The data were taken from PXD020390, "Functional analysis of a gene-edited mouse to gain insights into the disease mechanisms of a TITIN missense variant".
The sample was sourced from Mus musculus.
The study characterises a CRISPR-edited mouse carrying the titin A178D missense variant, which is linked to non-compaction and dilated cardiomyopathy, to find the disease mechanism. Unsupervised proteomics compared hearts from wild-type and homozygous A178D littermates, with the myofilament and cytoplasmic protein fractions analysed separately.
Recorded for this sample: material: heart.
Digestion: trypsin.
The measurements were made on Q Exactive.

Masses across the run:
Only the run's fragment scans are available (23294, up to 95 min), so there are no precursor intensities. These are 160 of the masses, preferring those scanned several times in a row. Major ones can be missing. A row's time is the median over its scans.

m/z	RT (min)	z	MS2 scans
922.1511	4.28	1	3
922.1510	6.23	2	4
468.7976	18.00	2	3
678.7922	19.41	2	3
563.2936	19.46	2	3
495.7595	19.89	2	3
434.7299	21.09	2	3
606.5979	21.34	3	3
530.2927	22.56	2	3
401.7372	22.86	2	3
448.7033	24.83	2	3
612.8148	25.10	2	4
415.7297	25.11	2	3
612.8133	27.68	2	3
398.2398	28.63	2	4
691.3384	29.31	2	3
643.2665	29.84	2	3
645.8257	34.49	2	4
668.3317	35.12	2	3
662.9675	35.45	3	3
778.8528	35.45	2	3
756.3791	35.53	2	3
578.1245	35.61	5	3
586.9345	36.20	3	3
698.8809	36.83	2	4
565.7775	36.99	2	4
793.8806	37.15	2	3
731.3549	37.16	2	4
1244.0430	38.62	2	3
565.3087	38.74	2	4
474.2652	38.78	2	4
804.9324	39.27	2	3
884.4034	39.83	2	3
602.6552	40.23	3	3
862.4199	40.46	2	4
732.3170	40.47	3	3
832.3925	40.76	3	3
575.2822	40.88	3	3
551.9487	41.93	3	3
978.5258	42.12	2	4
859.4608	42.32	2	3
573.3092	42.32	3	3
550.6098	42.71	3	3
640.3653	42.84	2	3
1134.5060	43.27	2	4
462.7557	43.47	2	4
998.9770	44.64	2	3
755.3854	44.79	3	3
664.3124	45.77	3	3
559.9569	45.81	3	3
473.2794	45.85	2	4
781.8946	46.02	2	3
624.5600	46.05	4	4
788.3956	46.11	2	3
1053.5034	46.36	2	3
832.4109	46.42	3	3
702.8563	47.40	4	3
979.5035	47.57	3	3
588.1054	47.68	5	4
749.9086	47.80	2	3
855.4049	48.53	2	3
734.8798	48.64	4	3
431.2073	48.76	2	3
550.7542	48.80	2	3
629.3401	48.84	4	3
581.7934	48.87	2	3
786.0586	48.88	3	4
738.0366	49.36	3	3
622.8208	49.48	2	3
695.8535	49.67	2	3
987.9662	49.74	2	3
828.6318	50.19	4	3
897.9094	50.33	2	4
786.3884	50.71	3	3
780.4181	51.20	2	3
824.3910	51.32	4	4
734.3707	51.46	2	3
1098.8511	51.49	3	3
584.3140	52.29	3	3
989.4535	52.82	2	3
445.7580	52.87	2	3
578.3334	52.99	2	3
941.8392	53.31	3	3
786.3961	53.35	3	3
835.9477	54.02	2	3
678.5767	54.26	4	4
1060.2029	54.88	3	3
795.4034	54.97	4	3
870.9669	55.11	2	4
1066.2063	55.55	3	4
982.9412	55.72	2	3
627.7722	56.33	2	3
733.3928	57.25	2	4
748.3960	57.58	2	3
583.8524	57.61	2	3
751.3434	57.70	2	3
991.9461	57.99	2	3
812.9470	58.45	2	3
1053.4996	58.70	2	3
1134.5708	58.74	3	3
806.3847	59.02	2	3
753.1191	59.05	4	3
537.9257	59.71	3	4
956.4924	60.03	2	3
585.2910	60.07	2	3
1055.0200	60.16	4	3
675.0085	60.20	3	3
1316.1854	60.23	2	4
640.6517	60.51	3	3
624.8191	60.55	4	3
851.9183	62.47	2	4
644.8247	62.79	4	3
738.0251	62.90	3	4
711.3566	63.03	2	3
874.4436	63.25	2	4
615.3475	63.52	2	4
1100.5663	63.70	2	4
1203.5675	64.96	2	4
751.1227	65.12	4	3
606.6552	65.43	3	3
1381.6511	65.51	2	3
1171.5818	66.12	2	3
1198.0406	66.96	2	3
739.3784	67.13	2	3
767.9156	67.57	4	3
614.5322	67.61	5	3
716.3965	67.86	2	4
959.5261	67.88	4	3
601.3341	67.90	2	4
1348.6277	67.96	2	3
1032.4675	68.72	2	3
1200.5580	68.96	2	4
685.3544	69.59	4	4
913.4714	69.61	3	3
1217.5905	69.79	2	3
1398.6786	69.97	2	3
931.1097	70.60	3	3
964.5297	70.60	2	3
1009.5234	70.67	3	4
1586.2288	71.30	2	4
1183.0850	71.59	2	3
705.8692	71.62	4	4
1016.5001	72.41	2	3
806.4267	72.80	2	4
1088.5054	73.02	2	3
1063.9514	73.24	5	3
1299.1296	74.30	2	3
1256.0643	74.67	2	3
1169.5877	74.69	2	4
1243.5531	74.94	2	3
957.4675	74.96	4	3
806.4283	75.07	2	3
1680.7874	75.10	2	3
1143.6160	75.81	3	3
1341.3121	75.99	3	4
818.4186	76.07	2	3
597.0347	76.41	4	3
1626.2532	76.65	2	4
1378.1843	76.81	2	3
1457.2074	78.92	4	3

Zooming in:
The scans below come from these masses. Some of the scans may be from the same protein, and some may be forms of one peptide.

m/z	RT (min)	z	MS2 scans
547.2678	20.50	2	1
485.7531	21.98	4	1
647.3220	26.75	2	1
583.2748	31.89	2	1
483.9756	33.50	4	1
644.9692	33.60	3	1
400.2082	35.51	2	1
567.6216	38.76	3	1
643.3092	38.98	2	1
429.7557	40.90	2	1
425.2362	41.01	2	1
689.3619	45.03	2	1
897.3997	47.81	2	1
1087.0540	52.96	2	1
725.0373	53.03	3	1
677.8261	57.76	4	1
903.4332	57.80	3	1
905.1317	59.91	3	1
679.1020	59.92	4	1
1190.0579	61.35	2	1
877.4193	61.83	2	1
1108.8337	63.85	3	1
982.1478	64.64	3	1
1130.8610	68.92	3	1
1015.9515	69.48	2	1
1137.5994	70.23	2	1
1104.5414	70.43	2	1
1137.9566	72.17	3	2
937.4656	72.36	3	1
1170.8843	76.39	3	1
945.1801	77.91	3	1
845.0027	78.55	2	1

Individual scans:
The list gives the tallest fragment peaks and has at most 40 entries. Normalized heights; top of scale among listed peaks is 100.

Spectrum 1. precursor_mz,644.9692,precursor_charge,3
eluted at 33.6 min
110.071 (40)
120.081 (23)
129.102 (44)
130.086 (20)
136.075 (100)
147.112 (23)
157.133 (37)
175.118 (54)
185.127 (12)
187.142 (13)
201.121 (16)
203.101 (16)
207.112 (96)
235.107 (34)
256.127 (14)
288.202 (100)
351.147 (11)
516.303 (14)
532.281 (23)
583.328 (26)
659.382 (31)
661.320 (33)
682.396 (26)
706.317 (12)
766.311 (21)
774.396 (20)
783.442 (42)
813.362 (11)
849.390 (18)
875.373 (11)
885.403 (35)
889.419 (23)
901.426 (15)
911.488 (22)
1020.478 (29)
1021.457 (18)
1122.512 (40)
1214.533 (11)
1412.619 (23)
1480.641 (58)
Candidates, best first:
1. AIMHHEGHMDDGLNLSR (prob. 90%)
Source protein: Ryanodine receptor 2 (Ryr2, E9Q401)
Marked peaks:
H immonium 110.071
a2 157.133
y1 175.118
b2 185.127
y6 659.382
y7 774.396
y8 889.419
y9 1020.478
y11 1214.533
y13 1480.641

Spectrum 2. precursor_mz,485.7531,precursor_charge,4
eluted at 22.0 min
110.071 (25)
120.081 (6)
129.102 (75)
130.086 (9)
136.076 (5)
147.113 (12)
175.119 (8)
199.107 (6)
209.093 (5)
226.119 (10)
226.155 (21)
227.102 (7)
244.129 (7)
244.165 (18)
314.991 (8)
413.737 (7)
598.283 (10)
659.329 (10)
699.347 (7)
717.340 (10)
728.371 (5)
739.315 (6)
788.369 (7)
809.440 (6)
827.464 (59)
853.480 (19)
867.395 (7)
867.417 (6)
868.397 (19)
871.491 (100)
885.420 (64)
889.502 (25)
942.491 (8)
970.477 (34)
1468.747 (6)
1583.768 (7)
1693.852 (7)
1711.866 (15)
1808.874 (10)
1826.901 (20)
Candidates, best first:
1. IDKDKETPKPEFNNHK (prob. 99%)
Source protein: Ryanodine receptor 2 (Ryr2, E9Q401)
Marked peaks:
H immonium 110.071
F immonium 120.081
y1-H2O 129.102
y1-NH3 130.086
y1 147.113
y5 659.329
PEFNNH internal 739.315
y6 788.369
y7-H2O 867.417
y7-NH3 868.397
y7 885.420
y12 1468.747
y13 1583.768
y14-H2O 1693.852
y14 1711.866
y15-H2O 1808.874
y15 1826.901

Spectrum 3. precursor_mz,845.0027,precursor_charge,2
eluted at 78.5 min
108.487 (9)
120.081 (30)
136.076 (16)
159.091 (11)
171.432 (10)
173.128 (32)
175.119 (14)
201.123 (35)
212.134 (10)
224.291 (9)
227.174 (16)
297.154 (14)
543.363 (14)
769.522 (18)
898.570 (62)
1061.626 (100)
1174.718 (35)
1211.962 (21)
Candidates, best first:
1. SILNSLYELLAALIR (prob. 99%)
Source protein: Ryanodine receptor 2 (Ryr2, E9Q401)
Marked peaks:
Y immonium 136.076
a2 173.128
y1 175.119
b2 201.123
IL internal 227.174
y5 543.363
y7 769.522
y8 898.570
y9 1061.626
y10 1174.718

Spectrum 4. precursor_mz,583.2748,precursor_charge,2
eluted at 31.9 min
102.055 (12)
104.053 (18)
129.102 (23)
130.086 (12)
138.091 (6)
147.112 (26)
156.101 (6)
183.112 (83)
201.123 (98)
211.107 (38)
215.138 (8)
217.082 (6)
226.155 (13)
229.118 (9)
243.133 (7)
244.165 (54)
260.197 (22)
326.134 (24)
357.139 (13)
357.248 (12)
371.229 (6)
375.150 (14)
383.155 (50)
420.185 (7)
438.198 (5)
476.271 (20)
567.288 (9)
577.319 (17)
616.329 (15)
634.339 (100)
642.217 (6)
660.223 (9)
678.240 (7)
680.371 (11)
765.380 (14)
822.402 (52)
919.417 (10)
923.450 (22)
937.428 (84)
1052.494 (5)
Candidates, best first:
1. EVDGMGTSEIK (prob. 99%)
Source protein: Ryanodine receptor 2 (Ryr2, E9Q401)
Marked peaks:
a1 102.055
M immonium 104.053
y1-H2O 129.102
y1-NH3 130.086
y1 147.112
a2 201.123
b2-H2O 211.107
EI-CO internal 215.138
SE internal 217.082
b2 229.118
EI internal 243.133
y2 260.197
b3-H2O 326.134
y3-H2O 371.229
GTSE internal 375.150
b4-H2O 383.155
y4 476.271
y5 577.319
y6-H2O 616.329
y6 634.339
y7 765.380
y8 822.402
y9-H2O 919.417
y9 937.428

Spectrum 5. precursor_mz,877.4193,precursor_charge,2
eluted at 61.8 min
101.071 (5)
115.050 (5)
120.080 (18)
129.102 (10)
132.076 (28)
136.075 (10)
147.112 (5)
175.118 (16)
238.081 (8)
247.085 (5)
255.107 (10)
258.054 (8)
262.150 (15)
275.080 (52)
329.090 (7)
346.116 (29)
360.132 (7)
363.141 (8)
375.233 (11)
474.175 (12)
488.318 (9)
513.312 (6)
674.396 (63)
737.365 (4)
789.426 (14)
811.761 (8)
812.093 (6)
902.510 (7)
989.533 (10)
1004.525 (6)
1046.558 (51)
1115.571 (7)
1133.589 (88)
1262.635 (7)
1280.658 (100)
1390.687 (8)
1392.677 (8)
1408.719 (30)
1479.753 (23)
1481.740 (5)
Candidates, best first:
1. NC[Carbamidomethyl]AQFSGSLDWLISR (prob. 99%)
Source protein: Ryanodine receptor 2 (Ryr2, E9Q401)
Marked peaks:
Q immonium 101.071
F immonium 120.080
y1 175.118
a2 247.085
b2-NH3 258.054
y2 262.150
b2 275.080
b3-NH3 329.090
b3 346.116
C[Carbamidomethyl]AQ internal 360.132
y3 375.233
b4 474.175
y4 488.318
y5 674.396
y6 789.426
y7 902.510
y8 989.533
y9 1046.558
y10-H2O 1115.571
y10 1133.589
y11 1280.658
y12 1408.719
y13 1479.753

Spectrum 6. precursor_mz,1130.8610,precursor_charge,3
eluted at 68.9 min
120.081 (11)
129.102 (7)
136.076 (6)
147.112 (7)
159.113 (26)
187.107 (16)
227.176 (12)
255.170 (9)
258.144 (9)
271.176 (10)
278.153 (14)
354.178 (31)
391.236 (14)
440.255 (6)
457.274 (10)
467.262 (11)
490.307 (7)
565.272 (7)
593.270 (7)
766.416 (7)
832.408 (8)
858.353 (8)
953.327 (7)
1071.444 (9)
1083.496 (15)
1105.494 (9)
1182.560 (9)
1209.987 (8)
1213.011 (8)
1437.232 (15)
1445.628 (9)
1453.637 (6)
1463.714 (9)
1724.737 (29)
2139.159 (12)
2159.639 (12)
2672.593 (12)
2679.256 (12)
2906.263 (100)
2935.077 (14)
Candidates, best first:
1. SVAGGLPGAGFYGPKN[Deamidated]DLEDFDVDSDFEVLMK (prob. 90%)
Source protein: Ryanodine receptor 2 (Ryr2, E9Q401)
Marked peaks:
F immonium 120.081
y1-H2O 129.102
Y immonium 136.076
y1 147.112
a2 159.113
b2 187.107
b3 258.144
y2 278.153
b5-H2O 354.178
y3 391.236
b6-H2O 467.262
y4 490.307
PGAGFY internal 593.270
y6 766.416
y9 1083.496
y10 1182.560
y26^2 1453.637
y26 2906.263

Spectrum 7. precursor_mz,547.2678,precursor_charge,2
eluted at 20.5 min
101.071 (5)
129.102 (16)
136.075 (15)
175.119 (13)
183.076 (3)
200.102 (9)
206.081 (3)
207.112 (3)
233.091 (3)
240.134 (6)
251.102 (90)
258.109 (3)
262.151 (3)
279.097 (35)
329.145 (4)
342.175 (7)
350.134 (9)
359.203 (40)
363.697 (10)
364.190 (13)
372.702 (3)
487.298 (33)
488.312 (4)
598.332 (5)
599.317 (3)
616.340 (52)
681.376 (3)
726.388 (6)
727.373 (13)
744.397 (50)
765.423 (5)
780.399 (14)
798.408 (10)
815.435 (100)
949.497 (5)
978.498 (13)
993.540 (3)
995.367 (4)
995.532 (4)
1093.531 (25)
Candidates, best first:
1. DYAQEKPSR (prob. 99%)
Source protein: Ryanodine receptor 2 (Ryr2, E9Q401)
Marked peaks:
Q immonium 101.071
Y immonium 136.075
y1 175.119
AQ internal 200.102
a2 251.102
QE internal 258.109
y2 262.151
b2 279.097
AQE internal 329.145
y3-NH3 342.175
b3 350.134
y3 359.203
y6-H2O^2 363.697
y6-NH3^2 364.190
y6^2 372.702
y4 487.298
y5-H2O 598.332
y5-NH3 599.317
y5 616.340
y6-H2O 726.388
y6-NH3 727.373
y6 744.397
y7-NH3 798.408
y7 815.435
y8 978.498
p 1093.531

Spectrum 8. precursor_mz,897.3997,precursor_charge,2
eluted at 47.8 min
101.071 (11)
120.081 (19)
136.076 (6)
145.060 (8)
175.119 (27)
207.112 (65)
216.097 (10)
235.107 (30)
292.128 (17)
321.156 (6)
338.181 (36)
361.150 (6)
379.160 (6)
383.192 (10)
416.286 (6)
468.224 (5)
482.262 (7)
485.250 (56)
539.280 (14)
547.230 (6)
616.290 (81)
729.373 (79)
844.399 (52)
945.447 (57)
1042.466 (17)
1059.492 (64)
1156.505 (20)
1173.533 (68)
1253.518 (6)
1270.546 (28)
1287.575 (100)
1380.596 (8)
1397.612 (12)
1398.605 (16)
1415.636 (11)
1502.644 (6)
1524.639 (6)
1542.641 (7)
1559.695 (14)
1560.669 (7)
Candidates, best first:
1. SFGSQNNNTDIMFYR (prob. 99%)
Source protein: Ryanodine receptor 2 (Ryr2, E9Q401)
Marked peaks:
Q immonium 101.071
F immonium 120.081
Y immonium 136.076
GS internal 145.060
y1 175.119
a2 207.112
SQ internal 216.097
b2 235.107
b3 292.128
y2-NH3 321.156
y2 338.181
b4-H2O 361.150
b4 379.160
y3-NH3 468.224
y3 485.250
y4 616.290
y5 729.373
y6 844.399
y7 945.447
y8-NH3 1042.466
y8 1059.492
y9-NH3 1156.505
y9 1173.533
y10-NH3 1270.546
y10 1287.575
y11-H2O 1397.612
y11-NH3 1398.605
y11 1415.636
y13 1559.695

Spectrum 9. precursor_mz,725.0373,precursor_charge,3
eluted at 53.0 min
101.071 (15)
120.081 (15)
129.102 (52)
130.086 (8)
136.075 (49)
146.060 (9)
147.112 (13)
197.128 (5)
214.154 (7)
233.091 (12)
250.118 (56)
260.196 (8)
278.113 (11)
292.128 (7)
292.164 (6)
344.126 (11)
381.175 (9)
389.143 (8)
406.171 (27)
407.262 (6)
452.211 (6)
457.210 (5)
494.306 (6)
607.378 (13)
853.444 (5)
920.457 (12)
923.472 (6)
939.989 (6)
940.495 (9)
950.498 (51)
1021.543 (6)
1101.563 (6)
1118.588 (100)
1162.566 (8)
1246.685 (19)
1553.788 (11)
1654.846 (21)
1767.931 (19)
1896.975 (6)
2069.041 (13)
Candidates, best first:
1. NYQLTSGYKPAPMDLSFIK (prob. 99%)
Source protein: Ryanodine receptor 2 (Ryr2, E9Q401)
Marked peaks:
Q immonium 101.071
F immonium 120.081
y1-H2O 129.102
y1-NH3 130.086
Y immonium 136.075
y1 147.112
a2 250.118
y2 260.196
b2 278.113
YQ internal 292.128
YK internal 292.164
PMD internal 344.126
b3-NH3 389.143
b3 406.171
y3 407.262
PMDL internal 457.210
y5 607.378
y7 853.444
y17-NH3^2 939.989
y17-NH3^2 iso1 940.495
y8 950.498
y9 1021.543
y10-NH3 1101.563
y10 1118.588
y11 1246.685
y14 1553.788
y15 1654.846
y16 1767.931

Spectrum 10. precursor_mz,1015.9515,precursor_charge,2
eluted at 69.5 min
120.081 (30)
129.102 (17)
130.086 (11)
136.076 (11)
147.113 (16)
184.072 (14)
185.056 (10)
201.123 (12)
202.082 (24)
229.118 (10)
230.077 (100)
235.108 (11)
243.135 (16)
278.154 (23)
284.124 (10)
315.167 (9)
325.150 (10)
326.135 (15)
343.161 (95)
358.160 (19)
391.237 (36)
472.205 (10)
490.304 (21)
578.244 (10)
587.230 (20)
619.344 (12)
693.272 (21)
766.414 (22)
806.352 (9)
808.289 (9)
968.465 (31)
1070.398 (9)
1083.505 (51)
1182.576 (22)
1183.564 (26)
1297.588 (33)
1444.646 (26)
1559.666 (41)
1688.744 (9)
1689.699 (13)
Compared with scan 6, this peptide measures about 1359.67 Da lighter. Recurring here: that scan's y1, y2, y3, y4, y6, y9 and y10.
Candidates, best first:
1. NDLEDFDVDSDFEVLMK (prob. 99%)
Source protein: Ryanodine receptor 2 (Ryr2, E9Q401)
Marked peaks:
F immonium 120.081
y1-H2O 129.102
y1-NH3 130.086
y1 147.113
DL-CO internal 201.123
a2 202.082
DL internal 229.118
b2 230.077
LE internal 243.135
y2 278.154
a3 315.167
b3-H2O 325.150
b3-NH3 326.135
b3 343.161
DLE internal 358.160
y3 391.237
b4 472.205
y4 490.304
b5 587.230
y5 619.344
y6 766.414
y8 968.465
y9 1083.505
y10 1182.576
y11 1297.588
y12 1444.646
y13 1559.666
y14 1688.744

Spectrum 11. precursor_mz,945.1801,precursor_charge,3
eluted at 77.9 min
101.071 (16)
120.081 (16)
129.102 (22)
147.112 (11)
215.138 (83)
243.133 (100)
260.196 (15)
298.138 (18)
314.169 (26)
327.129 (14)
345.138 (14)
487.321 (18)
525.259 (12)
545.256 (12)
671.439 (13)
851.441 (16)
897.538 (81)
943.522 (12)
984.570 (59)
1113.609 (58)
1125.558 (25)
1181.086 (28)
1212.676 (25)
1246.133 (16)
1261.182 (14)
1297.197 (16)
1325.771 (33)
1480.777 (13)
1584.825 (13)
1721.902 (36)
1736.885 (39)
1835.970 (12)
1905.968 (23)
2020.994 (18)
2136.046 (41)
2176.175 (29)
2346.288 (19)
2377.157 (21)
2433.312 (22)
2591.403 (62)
Candidates, best first:
1. LEASSGILEVLHC[Carbamidomethyl]VLVESPEALNIIK (prob. 99%)
Source protein: Ryanodine receptor 2 (Ryr2, E9Q401)
Marked peaks:
y1-H2O 129.102
y1 147.112
a2 215.138
b2 243.133
y2 260.196
PEA internal 298.138
b3 314.169
y4 487.321
b6 545.256
y6 671.439
y8 897.538
y9 984.570
y10 1113.609
y11 1212.676
y12 1325.771
y15 1721.902
y19 2176.175
y21 2346.288
y22 2433.312
y24 2591.403

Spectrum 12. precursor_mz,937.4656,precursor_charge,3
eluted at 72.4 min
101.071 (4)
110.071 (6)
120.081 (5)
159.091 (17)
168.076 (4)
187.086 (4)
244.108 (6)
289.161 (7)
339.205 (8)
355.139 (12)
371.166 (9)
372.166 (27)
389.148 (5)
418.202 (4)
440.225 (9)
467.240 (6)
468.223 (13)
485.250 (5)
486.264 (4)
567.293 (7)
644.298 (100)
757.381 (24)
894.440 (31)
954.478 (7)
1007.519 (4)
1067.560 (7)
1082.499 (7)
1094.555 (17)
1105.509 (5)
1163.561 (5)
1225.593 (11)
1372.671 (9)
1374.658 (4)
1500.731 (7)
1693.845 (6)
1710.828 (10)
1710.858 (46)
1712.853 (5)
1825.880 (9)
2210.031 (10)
Candidates, best first:
1. QGWLVQC[Carbamidomethyl]LDPLQFMSLHIPEENR (prob. 99%)
Source protein: Ryanodine receptor 2 (Ryr2, E9Q401)
Marked peaks:
a1 101.071
H immonium 110.071
F immonium 120.081
W immonium 159.091
b2-H2O 168.076
GW internal 244.108
y2 289.161
b3-NH3 355.139
b3 372.166
C[Carbamidomethyl]LD internal 389.148
y3 418.202
b4-H2O 467.240
b4-NH3 468.223
b4 485.250
b5-NH3 567.293
y5 644.298
y6 757.381
y7 894.440
y8 1007.519
b9-H2O 1082.499
y9 1094.555
y18-NH3^2 1105.509
y19^2 1163.561
y10 1225.593
y11 1372.671
y12 1500.731
y14-NH3 1693.845
y14 1710.858
y15 1825.880
y18-NH3 2210.031

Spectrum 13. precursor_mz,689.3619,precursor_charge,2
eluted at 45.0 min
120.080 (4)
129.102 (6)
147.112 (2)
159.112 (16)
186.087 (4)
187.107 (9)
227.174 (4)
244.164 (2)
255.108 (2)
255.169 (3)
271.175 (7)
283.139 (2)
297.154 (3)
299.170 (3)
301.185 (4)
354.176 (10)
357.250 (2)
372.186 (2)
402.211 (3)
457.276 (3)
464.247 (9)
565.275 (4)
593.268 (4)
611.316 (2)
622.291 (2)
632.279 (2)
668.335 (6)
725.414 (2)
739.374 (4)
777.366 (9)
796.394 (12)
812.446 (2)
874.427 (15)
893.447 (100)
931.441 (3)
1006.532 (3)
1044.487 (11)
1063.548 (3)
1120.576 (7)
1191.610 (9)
Candidates, best first:
1. SVAGGLPGAGFYGPK (prob. 99%)
Source protein: Ryanodine receptor 2 (Ryr2, E9Q401)
Marked peaks:
F immonium 120.080
y1-H2O 129.102
y1 147.112
a2 159.112
AGG internal 186.087
b2 187.107
y2 244.164
PGAG internal 283.139
b4-H2O 297.154
AGGL internal 299.170
y3 301.185
b5-H2O 354.176
b5 372.186
y4 464.247
PGAGFY internal 593.268
y5 611.316
y6 668.335
y7 739.374
y8 796.394
y9 893.447
y10 1006.532
y11 1063.548
y12 1120.576
y13 1191.610

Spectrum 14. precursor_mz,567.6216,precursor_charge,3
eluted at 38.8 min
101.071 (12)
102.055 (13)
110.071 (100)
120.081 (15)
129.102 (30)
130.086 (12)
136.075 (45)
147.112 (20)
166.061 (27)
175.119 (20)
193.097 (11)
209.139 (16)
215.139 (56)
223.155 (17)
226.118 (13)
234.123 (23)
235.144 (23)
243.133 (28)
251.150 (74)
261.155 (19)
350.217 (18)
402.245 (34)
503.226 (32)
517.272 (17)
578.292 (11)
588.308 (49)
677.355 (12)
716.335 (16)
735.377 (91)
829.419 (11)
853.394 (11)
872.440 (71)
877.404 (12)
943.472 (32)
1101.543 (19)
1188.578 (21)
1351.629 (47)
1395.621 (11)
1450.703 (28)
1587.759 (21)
Candidates, best first:
1. LHVYSSAAHFADVAGR (prob. 99%)
Source protein: Ryanodine receptor 2 (Ryr2, E9Q401)
Marked peaks:
H immonium 110.071
F immonium 120.081
Y immonium 136.075
y1 175.119
a2 223.155
b2 251.150
b3 350.217
y4 402.245
y5 517.272
y6 588.308
y7 735.377
b8 829.419
y8 872.440
y9 943.472
y11 1101.543
y12 1188.578
y13 1351.629
y14 1450.703
y15 1587.759

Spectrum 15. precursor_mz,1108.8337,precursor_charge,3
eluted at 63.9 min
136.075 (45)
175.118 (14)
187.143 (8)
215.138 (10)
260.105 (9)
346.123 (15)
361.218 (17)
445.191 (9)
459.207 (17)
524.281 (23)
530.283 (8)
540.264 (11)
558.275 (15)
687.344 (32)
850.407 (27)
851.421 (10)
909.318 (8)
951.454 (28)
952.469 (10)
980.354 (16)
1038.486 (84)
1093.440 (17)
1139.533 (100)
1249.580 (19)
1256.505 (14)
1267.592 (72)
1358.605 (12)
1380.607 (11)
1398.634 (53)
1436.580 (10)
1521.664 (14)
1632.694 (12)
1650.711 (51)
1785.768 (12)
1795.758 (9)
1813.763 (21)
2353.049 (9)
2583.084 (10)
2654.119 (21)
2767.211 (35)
Candidates, best first:
1. LTEDVLADDRDDYEYLMQTSTYYYSVR (prob. 99%)
Source protein: Ryanodine receptor 2 (Ryr2, E9Q401)
Marked peaks:
Y immonium 136.075
y1 175.118
a2 187.143
b2 215.138
MQ internal 260.105
TED internal 346.123
y3 361.218
TEDV internal 445.191
b4 459.207
y4 524.281
a5 530.283
b5-H2O 540.264
b5 558.275
y5 687.344
y6 850.407
y7 951.454
y8 1038.486
y9 1139.533
y10-H2O 1249.580
y10 1267.592
b12 1358.605
y11 1398.634
b13 1521.664
b14-H2O 1632.694
b14 1650.711
a15 1785.768
b15-H2O 1795.758
b15 1813.763
y18 2353.049
y20 2583.084
y21 2654.119
y22 2767.211

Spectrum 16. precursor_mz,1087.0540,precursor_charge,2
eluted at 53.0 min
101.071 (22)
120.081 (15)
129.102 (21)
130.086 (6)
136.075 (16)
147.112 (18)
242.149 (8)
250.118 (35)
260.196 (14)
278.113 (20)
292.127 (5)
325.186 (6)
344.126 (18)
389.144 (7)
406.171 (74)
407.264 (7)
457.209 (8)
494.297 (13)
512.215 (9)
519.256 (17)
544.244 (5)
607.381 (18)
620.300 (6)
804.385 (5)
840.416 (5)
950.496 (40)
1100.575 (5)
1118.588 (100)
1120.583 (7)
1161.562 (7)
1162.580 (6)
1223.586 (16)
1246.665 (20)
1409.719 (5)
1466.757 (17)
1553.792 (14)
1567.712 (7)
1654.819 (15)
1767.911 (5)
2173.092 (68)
The same neutral mass as scan 9, at another charge and at about the same time. Shared peaks include that scan's y3, y5, y8, y10, y11, y14, y15 and y16.
Candidates, best first:
1. NYQLTSGYKPAPMDLSFIK (prob. 99%)
Source protein: Ryanodine receptor 2 (Ryr2, E9Q401)
Marked peaks:
Q immonium 101.071
F immonium 120.081
y1-H2O 129.102
y1-NH3 130.086
Y immonium 136.075
y1 147.112
QL internal 242.149
a2 250.118
y2 260.196
b2 278.113
YQ internal 292.127
PMD internal 344.126
b3-NH3 389.144
b3 406.171
y3 407.264
PMDL internal 457.209
y4 494.297
PAPMD internal 512.215
b4 519.256
PMDLS internal 544.244
y5 607.381
b5 620.300
b15^2 840.416
y8 950.496
y10-H2O 1100.575
y10 1118.588
b11 1223.586
y11 1246.665
y13 1466.757
y14 1553.792
y15 1654.819
y16 1767.911
p 2173.092

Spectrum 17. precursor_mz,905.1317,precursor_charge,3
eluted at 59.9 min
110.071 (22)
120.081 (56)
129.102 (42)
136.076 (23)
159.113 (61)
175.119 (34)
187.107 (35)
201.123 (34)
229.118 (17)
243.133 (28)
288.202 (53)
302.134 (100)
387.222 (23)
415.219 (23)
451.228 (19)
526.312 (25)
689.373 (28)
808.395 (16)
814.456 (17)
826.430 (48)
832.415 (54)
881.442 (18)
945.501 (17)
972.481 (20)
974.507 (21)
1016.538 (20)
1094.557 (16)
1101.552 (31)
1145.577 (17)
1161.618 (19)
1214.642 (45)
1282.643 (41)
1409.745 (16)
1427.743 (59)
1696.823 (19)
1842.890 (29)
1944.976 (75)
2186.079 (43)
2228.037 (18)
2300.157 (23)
Candidates, best first:
1. SVDILELTEQEELLQFHYHTLR (prob. 99%)
Source protein: Ryanodine receptor 2 (Ryr2, E9Q401)
Marked peaks:
H immonium 110.071
F immonium 120.081
Y immonium 136.076
a2 159.113
y1 175.119
b2 187.107
DI-CO internal 201.123
DI internal 229.118
LE internal 243.133
y2 288.202
b3 302.134
a4 387.222
b4 415.219
y4 526.312
y5 689.373
y6 826.430
y15^2 972.481
y8 1101.552
y9 1214.642
y13-NH3 1696.823
y14 1842.890
y17 2186.079

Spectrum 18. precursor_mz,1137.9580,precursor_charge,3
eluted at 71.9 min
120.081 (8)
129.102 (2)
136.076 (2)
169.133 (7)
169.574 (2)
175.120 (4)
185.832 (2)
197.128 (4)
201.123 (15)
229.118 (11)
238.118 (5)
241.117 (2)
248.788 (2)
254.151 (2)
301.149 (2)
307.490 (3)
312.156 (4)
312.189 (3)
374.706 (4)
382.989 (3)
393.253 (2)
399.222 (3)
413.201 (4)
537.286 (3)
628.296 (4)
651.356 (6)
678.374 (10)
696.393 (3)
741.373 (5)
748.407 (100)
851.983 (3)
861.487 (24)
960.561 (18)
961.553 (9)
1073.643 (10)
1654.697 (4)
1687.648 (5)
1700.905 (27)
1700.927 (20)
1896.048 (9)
Candidates, best first:
1. DLLGPTVSLTQAAFTPVPVDTSQIVLPPHLER (prob. 90%)
Source protein: Ryanodine receptor 2 (Ryr2, E9Q401)
Marked peaks:
F immonium 120.081
PV-CO internal 169.133
y1 175.120
PV internal 197.128
a2 201.123
b2 229.118
TQA internal 301.149
PVD internal 312.156
y6^2 374.706
b4 399.222
PVDT internal 413.201
PVDTSQ internal 628.296
y5 651.356
b7-H2O 678.374
b7 696.393
y6 748.407
y7 861.487
y8 960.561
y9 1073.643
y15 1700.927

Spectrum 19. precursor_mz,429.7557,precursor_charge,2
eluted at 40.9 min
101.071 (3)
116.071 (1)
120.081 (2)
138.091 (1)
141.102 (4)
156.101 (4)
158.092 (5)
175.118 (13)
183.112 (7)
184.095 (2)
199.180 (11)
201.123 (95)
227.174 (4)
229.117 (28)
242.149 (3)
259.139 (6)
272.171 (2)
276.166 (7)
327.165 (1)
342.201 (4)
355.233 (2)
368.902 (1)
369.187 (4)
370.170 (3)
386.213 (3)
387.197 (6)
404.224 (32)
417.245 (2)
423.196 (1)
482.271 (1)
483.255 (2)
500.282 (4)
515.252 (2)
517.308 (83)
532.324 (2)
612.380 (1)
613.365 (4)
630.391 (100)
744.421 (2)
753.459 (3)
Candidates, best first:
1. DLLLQTR (prob. 99%)
Source protein: Ryanodine receptor 2 (Ryr2, E9Q401)
Marked peaks:
Q immonium 101.071
y1-NH3 158.092
y1 175.118
LL-CO internal 199.180
a2 201.123
LL internal 227.174
b2 229.117
LQ internal 242.149
y2-NH3 259.139
y2 276.166
b3 342.201
LLQ internal 355.233
y3-H2O 386.213
y3-NH3 387.197
y3 404.224
y4-NH3 500.282
y4 517.308
y5-H2O 612.380
y5-NH3 613.365
y5 630.391

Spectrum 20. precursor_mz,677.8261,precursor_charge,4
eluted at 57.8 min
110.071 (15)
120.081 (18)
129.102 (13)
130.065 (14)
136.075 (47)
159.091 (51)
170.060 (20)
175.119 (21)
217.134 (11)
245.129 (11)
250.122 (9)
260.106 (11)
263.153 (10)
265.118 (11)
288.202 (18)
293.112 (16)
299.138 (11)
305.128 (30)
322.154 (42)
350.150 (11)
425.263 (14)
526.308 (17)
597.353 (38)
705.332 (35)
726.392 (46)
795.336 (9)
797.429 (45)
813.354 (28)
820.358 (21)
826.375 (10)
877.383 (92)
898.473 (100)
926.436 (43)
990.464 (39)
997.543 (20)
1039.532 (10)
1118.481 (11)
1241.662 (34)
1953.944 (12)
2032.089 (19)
Candidates, best first:
1. WYYELMVDHTEPFVTAEATHLR (prob. 99%)
Source protein: Ryanodine receptor 2 (Ryr2, E9Q401)
Marked peaks:
H immonium 110.071
F immonium 120.081
Y immonium 136.075
W immonium 159.091
y1 175.119
PF-CO internal 217.134
PF internal 245.129
YE-CO internal 265.118
y2 288.202
YE internal 293.112
a2 322.154
b2 350.150
y3 425.263
y4 526.308
y6 726.392
y7 797.429
y8 898.473
y9 997.543
y11 1241.662
y17 1953.944

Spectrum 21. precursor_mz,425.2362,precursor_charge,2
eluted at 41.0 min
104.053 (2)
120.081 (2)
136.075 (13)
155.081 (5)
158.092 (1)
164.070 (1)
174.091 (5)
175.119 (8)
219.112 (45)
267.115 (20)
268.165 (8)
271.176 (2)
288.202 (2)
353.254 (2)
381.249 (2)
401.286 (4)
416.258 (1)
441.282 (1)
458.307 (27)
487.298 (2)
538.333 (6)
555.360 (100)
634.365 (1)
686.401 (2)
Candidates, best first:
1. YMPGLLR (prob. 99%)
Source protein: Ryanodine receptor 2 (Ryr2, E9Q401)
Marked peaks:
M immonium 104.053
Y immonium 136.075
PG internal 155.081
y1-NH3 158.092
y1 175.119
a2 267.115
PGL internal 268.165
y2-NH3 271.176
y2 288.202
PGLL internal 381.249
y3 401.286
y4-NH3 441.282
y4 458.307
y5-NH3 538.333
y5 555.360
y6 686.401

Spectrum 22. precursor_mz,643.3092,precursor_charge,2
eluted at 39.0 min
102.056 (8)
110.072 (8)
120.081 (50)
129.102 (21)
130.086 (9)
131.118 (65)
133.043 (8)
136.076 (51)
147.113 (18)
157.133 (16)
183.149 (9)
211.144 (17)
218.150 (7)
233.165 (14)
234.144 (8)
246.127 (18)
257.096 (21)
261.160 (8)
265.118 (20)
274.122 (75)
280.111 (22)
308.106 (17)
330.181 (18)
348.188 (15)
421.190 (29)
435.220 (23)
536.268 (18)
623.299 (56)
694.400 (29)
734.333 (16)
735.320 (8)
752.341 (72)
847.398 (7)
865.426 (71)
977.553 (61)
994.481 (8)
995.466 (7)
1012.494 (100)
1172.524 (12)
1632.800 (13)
Candidates, best first:
1. LC[Carbamidomethyl]FLESTSNSK (prob. 99%)
Source protein: Ryanodine receptor 2 (Ryr2, E9Q401)
Marked peaks:
E immonium 102.056
F immonium 120.081
y1-H2O 129.102
y1-NH3 130.086
C(cam) immonium 133.043
y1 147.113
FL-CO internal 233.165
y2 234.144
a2 246.127
FL internal 261.160
b2 274.122
C[Carbamidomethyl]F-CO internal 280.111
C[Carbamidomethyl]F internal 308.106
y3 348.188
b3 421.190
y4 435.220
y5 536.268
y6 623.299
y7-H2O 734.333
y7-NH3 735.320
y7 752.341
y8 865.426
y9-H2O 994.481
y9-NH3 995.466
y9 1012.494
y10 1172.524

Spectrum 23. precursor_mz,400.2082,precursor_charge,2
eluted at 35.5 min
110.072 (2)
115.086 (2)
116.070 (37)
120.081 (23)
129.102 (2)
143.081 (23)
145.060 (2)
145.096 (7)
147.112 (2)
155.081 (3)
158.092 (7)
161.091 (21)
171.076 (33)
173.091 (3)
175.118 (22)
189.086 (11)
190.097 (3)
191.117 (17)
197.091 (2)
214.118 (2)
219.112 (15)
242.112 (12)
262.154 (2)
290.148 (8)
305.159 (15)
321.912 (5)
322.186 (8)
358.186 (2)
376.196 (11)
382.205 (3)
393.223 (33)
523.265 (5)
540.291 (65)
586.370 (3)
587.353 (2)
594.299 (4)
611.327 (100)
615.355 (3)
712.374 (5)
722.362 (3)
Candidates, best first:
1. STAFAFR (prob. 99%)
Source protein: Ryanodine receptor 2 (Ryr2, E9Q401)
Marked peaks:
F immonium 120.081
TA-CO internal 145.096
TA-H2O internal 155.081
y1-NH3 158.092
a2 161.091
b2-H2O 171.076
TA internal 173.091
y1 175.118
b2 189.086
AF-CO internal 191.117
AF internal 219.112
b3-H2O 242.112
AFA internal 290.148
y2-NH3 305.159
y2 322.186
y3-NH3 376.196
y3 393.223
y4-NH3 523.265
y4 540.291
y5-NH3 594.299
y5 611.327
y6 712.374

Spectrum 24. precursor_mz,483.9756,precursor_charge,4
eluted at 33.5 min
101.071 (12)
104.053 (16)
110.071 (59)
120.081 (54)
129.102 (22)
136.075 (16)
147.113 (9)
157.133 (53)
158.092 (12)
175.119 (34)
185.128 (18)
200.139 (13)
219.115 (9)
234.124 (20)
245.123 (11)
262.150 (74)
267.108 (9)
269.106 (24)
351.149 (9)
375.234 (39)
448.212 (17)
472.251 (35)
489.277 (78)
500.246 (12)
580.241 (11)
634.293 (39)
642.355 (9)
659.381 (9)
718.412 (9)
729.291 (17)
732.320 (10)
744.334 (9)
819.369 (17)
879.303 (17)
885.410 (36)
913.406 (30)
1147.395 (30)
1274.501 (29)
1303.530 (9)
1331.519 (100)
The same neutral mass as scan 1, in a different charge state and at about the same time. The peaks in common include scan 1's b2, y1 and y6.
Candidates, best first:
1. AIMHHEGHMDDGLNLSR (prob. 99%)
Source protein: Ryanodine receptor 2 (Ryr2, E9Q401)
Marked peaks:
M immonium 104.053
H immonium 110.071
a2 157.133
y1-NH3 158.092
y1 175.119
b2 185.128
y2-NH3 245.123
y2 262.150
HE internal 267.108
MH internal 269.106
y3 375.234
y4-NH3 472.251
y4 489.277
b10^2 580.241
y6-NH3 642.355
y6 659.381
y13-NH3^2 732.320
a8 885.410
b8 913.406
b11 1274.501
a12 1303.530
b12 1331.519

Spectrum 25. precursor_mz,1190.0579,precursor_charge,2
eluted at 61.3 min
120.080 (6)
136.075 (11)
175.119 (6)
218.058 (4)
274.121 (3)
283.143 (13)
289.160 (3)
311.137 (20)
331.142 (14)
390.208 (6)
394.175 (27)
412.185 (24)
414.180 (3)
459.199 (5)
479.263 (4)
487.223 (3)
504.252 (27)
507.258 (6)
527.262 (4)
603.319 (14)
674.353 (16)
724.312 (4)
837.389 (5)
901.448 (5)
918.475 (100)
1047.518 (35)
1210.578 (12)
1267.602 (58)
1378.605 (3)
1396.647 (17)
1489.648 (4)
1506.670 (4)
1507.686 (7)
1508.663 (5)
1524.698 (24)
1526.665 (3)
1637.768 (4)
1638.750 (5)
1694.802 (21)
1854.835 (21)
Candidates, best first:
1. YFTIC[Carbamidomethyl]GLQEGYEPFAVNTNR (prob. 99%)
Source protein: Ryanodine receptor 2 (Ryr2, E9Q401)
Marked peaks:
F immonium 120.080
Y immonium 136.075
y1 175.119
C[Carbamidomethyl]G internal 218.058
IC[Carbamidomethyl] internal 274.121
a2 283.143
y2 289.160
b2 311.137
IC[Carbamidomethyl]G internal 331.142
y3 390.208
b3-H2O 394.175
b3 412.185
C[Carbamidomethyl]GLQ internal 459.199
y4-NH3 487.223
y4 504.252
b4-H2O 507.258
y5 603.319
y6 674.353
b6-H2O 724.312
b7-H2O 837.389
y8-NH3 901.448
y8 918.475
y9 1047.518
y10 1210.578
y11 1267.602
y12 1396.647
y13-NH3 1507.686
y13 1524.698
y15 1694.802
y16 1854.835

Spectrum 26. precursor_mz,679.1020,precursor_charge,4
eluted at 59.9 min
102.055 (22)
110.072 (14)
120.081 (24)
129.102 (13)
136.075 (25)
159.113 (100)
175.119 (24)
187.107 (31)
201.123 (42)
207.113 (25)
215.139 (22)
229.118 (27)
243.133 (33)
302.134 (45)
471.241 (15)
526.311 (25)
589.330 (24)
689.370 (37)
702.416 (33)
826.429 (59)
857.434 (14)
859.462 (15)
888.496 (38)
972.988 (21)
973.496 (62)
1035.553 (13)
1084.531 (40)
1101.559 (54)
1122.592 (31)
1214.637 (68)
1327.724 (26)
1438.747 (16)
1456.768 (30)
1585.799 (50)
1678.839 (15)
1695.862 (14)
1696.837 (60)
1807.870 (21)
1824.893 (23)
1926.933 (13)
Same neutral mass as scan 17, at another charge and at about the same time. Shared peaks include that scan's b2, b3, y1, y4, y5, y6, y8 and y9.
Candidates, best first:
1. SVDILELTEQEELLQFHYHTLR (prob. 99%)
Source protein: Ryanodine receptor 2 (Ryr2, E9Q401)
Marked peaks:
E immonium 102.055
H immonium 110.072
F immonium 120.081
Y immonium 136.075
a2 159.113
y1 175.119
b2 187.107
DI-CO internal 201.123
LT internal 215.139
DI internal 229.118
LE internal 243.133
b3 302.134
DILE internal 471.241
y4 526.311
y5 689.370
y6 826.429
y13^2 857.434
y7 973.496
y8-NH3 1084.531
y8 1101.559
y9 1214.637
y10 1327.724
y11-H2O 1438.747
y11 1456.768
y12 1585.799
y13-H2O 1695.862
y13-NH3 1696.837
y14-H2O 1824.893
y15-NH3 1926.933

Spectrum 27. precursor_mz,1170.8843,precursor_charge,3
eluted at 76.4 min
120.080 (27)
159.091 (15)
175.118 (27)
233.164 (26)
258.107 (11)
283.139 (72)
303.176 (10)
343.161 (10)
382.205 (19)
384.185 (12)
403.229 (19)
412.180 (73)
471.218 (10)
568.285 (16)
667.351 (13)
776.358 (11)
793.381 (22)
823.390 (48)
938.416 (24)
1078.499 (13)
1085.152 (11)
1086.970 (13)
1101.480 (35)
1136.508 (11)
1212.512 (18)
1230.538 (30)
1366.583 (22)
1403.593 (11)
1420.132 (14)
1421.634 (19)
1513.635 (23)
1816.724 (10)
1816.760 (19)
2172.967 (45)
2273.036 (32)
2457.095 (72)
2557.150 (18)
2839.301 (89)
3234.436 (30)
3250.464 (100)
Candidates, best first:
1. IFPGQEPANVWVGWITSDFHQYDTGFDLDR (prob. 90%)
Source protein: Ryanodine receptor 2 (Ryr2, E9Q401)
Marked peaks:
F immonium 120.080
W immonium 159.091
y1 175.118
a2 233.164
QE internal 258.107
PGQ internal 283.139
PANV internal 382.205
y3 403.229
PGQE internal 412.180
PANVW internal 568.285
PANVWV internal 667.351
y7 823.390
y8 938.416
y18^2 1086.970
y9 1101.480
y19^2 1136.508
y10-NH3 1212.512
y11 1366.583
y24^2 1420.132
y12 1513.635
y15 1816.760
y18 2172.967
y21 2557.150
y24 2839.301
y28 3250.464

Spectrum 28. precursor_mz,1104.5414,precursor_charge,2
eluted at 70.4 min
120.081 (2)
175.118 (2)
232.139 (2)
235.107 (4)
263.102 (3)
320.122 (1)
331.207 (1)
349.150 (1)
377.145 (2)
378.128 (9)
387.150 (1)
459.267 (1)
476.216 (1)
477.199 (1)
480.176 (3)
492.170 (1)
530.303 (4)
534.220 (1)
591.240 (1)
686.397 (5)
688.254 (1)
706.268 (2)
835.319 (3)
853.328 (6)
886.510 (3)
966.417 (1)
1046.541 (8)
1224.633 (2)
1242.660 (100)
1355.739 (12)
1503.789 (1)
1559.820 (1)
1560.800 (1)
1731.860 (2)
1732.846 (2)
Candidates, best first:
1. DFDVGDGFIPVC[Carbamidomethyl]SLGVAQVGR (prob. 99%)
Source protein: Ryanodine receptor 2 (Ryr2, E9Q401)
Marked peaks:
F immonium 120.081
y1 175.118
y2 232.139
a2 235.107
b2 263.102
DGF internal 320.122
y3 331.207
GDGF internal 377.145
b3 378.128
DVGD internal 387.150
y4 459.267
b4 477.199
y5 530.303
b5 534.220
y7 686.397
b7-H2O 688.254
b7 706.268
b8-H2O 835.319
b8 853.328
y9 886.510
b9 966.417
y10 1046.541
y12-H2O 1224.633
y12 1242.660
y13 1355.739
y15 1559.820
y17 1731.860

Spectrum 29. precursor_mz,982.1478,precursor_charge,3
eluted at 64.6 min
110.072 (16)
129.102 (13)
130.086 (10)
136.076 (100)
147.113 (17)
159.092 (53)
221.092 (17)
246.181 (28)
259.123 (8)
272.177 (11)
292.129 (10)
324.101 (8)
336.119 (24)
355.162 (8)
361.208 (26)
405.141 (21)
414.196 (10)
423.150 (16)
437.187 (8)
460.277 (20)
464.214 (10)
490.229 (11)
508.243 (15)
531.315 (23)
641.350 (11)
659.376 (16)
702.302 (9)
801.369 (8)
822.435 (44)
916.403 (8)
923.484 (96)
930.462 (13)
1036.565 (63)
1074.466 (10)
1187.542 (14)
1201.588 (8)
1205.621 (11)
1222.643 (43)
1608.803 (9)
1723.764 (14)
Candidates, best first:
1. YGDSIC[Carbamidomethyl]YIQHVDTGLWLTYQAVDVK (prob. 99%)
Source protein: Ryanodine receptor 2 (Ryr2, E9Q401)
Marked peaks:
H immonium 110.072
y1-H2O 129.102
y1-NH3 130.086
Y immonium 136.076
y1 147.113
W immonium 159.092
b2 221.092
y2 246.181
YQ internal 292.129
C[Carbamidomethyl]Y internal 324.101
b3 336.119
y3 361.208
b4-H2O 405.141
QAVD internal 414.196
b4 423.150
IC[Carbamidomethyl]Y internal 437.187
y4 460.277
TYQA internal 464.214
y5 531.315
y6 659.376
y7 822.435
y8 923.484
y9 1036.565
y10-NH3 1205.621
y10 1222.643

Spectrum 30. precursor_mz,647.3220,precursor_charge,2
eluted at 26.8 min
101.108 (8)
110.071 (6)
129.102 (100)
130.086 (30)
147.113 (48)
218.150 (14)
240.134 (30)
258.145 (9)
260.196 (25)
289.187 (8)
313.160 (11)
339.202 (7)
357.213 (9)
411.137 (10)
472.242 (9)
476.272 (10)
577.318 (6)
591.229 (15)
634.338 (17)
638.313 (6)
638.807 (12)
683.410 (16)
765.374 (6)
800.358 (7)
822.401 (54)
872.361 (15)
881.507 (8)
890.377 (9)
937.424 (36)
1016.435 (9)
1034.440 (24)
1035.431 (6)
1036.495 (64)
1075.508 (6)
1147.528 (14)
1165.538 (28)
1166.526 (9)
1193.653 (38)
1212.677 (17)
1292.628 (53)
Compared with scan 4, the neutral mass is about 128.09 Da heavier. Shared peaks include that scan's y1, y2, y4, y5, y6, y7, y8 and y9. Moved by the same mass: scan 4's b2 to 357.213 (b3 here).
Candidates, best first:
1. KEVDGMGTSEIK (prob. 99%)
Source protein: Ryanodine receptor 2 (Ryr2, E9Q401)
Marked peaks:
a1 101.108
y1-H2O 129.102
y1-NH3 130.086
y1 147.113
b2-H2O 240.134
b2 258.145
y2 260.196
b3-H2O 339.202
b3 357.213
b4 472.242
y4 476.272
y5 577.318
y6 634.338
p-H2O^2 638.313
p-NH3^2 638.807
y7 765.374
b8-H2O 800.358
y8 822.401
y9 937.424
b10-H2O 1016.435
b10 1034.440
y10 1036.495
b11 1147.528
y11 1165.538

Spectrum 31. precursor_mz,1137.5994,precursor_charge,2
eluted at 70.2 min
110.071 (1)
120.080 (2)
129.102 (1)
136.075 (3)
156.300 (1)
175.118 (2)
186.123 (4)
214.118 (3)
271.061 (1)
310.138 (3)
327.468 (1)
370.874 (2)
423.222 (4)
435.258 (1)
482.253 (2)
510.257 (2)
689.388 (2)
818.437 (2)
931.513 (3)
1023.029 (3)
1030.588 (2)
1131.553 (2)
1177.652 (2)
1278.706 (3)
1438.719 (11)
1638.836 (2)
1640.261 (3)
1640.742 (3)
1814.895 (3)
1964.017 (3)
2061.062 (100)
Candidates, best first:
1. NVPPDLSIC[Carbamidomethyl]TFVLEQSLSVR (prob. 90%)
Source protein: Ryanodine receptor 2 (Ryr2, E9Q401)
Marked peaks:
F immonium 120.080
y1 175.118
a2 186.123
b2 214.118
PPD internal 310.138
PPDL internal 423.222
PPDLS internal 510.257
y6 689.388
y7 818.437
y8 931.513
y9 1030.588
y10 1177.652
y11 1278.706
y12 1438.719
y14 1638.836
y17 1964.017
y18 2061.062

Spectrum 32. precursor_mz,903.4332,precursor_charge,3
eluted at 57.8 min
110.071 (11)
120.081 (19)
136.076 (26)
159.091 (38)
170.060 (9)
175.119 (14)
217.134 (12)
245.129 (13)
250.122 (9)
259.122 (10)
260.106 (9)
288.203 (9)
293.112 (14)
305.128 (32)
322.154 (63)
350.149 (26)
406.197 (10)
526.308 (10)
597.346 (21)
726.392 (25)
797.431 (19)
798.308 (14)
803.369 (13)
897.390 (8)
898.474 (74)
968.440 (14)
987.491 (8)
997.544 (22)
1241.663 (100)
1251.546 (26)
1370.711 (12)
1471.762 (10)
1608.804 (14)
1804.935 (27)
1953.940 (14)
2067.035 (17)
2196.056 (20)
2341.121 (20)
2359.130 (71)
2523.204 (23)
Same neutral mass as scan 20, in a different charge state and at about the same time. Recurring here: scan 20's y2, y4, y6, y7, y8, y9, y11 and y17.
Candidates, best first:
1. WYYELMVDHTEPFVTAEATHLR (prob. 99%)
Source protein: Ryanodine receptor 2 (Ryr2, E9Q401)
Marked peaks:
H immonium 110.071
F immonium 120.081
Y immonium 136.076
W immonium 159.091
y1 175.119
LM internal 245.129
y2 288.203
YE internal 293.112
a2 322.154
b2 350.149
YEL internal 406.197
y4 526.308
y5 597.346
y6 726.392
y7 797.431
y8 898.474
y9 997.544
y11 1241.663
y12 1370.711
y13 1471.762
y14 1608.804
y17 1953.940
y18 2067.035
y19 2196.056
y20-H2O 2341.121
y20 2359.130

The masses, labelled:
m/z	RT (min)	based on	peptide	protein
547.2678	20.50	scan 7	DYAQEKPSR	Ryr2
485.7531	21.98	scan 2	IDKDKETPKPEFNNHK	Ryr2
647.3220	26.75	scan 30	KEVDGMGTSEIK	Ryr2
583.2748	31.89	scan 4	EVDGMGTSEIK	Ryr2
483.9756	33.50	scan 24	AIMHHEGHMDDGLNLSR	Ryr2
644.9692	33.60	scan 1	AIMHHEGHMDDGLNLSR	Ryr2
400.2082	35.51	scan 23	STAFAFR	Ryr2
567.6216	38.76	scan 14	LHVYSSAAHFADVAGR	Ryr2
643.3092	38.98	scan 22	LC[Carbamidomethyl]FLESTSNSK	Ryr2
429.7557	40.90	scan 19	DLLLQTR	Ryr2
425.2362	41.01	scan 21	YMPGLLR	Ryr2
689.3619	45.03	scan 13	SVAGGLPGAGFYGPK	Ryr2
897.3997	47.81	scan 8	SFGSQNNNTDIMFYR	Ryr2
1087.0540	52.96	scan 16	NYQLTSGYKPAPMDLSFIK	Ryr2
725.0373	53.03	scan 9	NYQLTSGYKPAPMDLSFIK	Ryr2
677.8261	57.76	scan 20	WYYELMVDHTEPFVTAEATHLR	Ryr2
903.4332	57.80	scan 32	WYYELMVDHTEPFVTAEATHLR	Ryr2
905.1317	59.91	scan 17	SVDILELTEQEELLQFHYHTLR	Ryr2
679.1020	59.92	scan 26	SVDILELTEQEELLQFHYHTLR	Ryr2
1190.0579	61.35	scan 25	YFTIC[Carbamidomethyl]GLQEGYEPFAVNTNR	Ryr2
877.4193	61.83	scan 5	NC[Carbamidomethyl]AQFSGSLDWLISR	Ryr2
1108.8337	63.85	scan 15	LTEDVLADDRDDYEYLMQTSTYYYSVR	Ryr2
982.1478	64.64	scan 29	YGDSIC[Carbamidomethyl]YIQHVDTGLWLTYQAVDVK	Ryr2
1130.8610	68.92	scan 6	SVAGGLPGAGFYGPKN[Deamidated]DLEDFDVDSDFEVLMK	Ryr2
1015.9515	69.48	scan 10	NDLEDFDVDSDFEVLMK	Ryr2
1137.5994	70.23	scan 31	NVPPDLSIC[Carbamidomethyl]TFVLEQSLSVR	Ryr2
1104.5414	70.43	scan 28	DFDVGDGFIPVC[Carbamidomethyl]SLGVAQVGR	Ryr2
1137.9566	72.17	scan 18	DLLGPTVSLTQAAFTPVPVDTSQIVLPPHLER	Ryr2
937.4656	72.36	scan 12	QGWLVQC[Carbamidomethyl]LDPLQFMSLHIPEENR	Ryr2
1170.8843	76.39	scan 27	IFPGQEPANVWVGWITSDFHQYDTGFDLDR	Ryr2
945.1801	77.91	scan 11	LEASSGILEVLHC[Carbamidomethyl]VLVESPEALNIIK	Ryr2
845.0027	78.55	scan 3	SILNSLYELLAALIR	Ryr2

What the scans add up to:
- Scans 1, 2, 3, 4, 5, 6, 7, 8, 9, 10, 11, 12, 13, 14, 15, 16, 17, 18, 19, 20, 21, 22, 23, 24, 25, 26, 27, 28, 29, 30, 31 and 32: 28 peptides of Ryanodine receptor 2 (Ryr2, E9Q401). These scans cover residues 46-76, 326-332, 344-380, 391-407, 505-520, 528-542, 547-561, 565-590, 641-647, 673-694, 849-880, 969-987, 1194-1214, 1226-1245, 1289-1303, 1317-1348, 1359-1383, 1405-1461, 1616-1660 and 1694-1700 of its 4966 residues.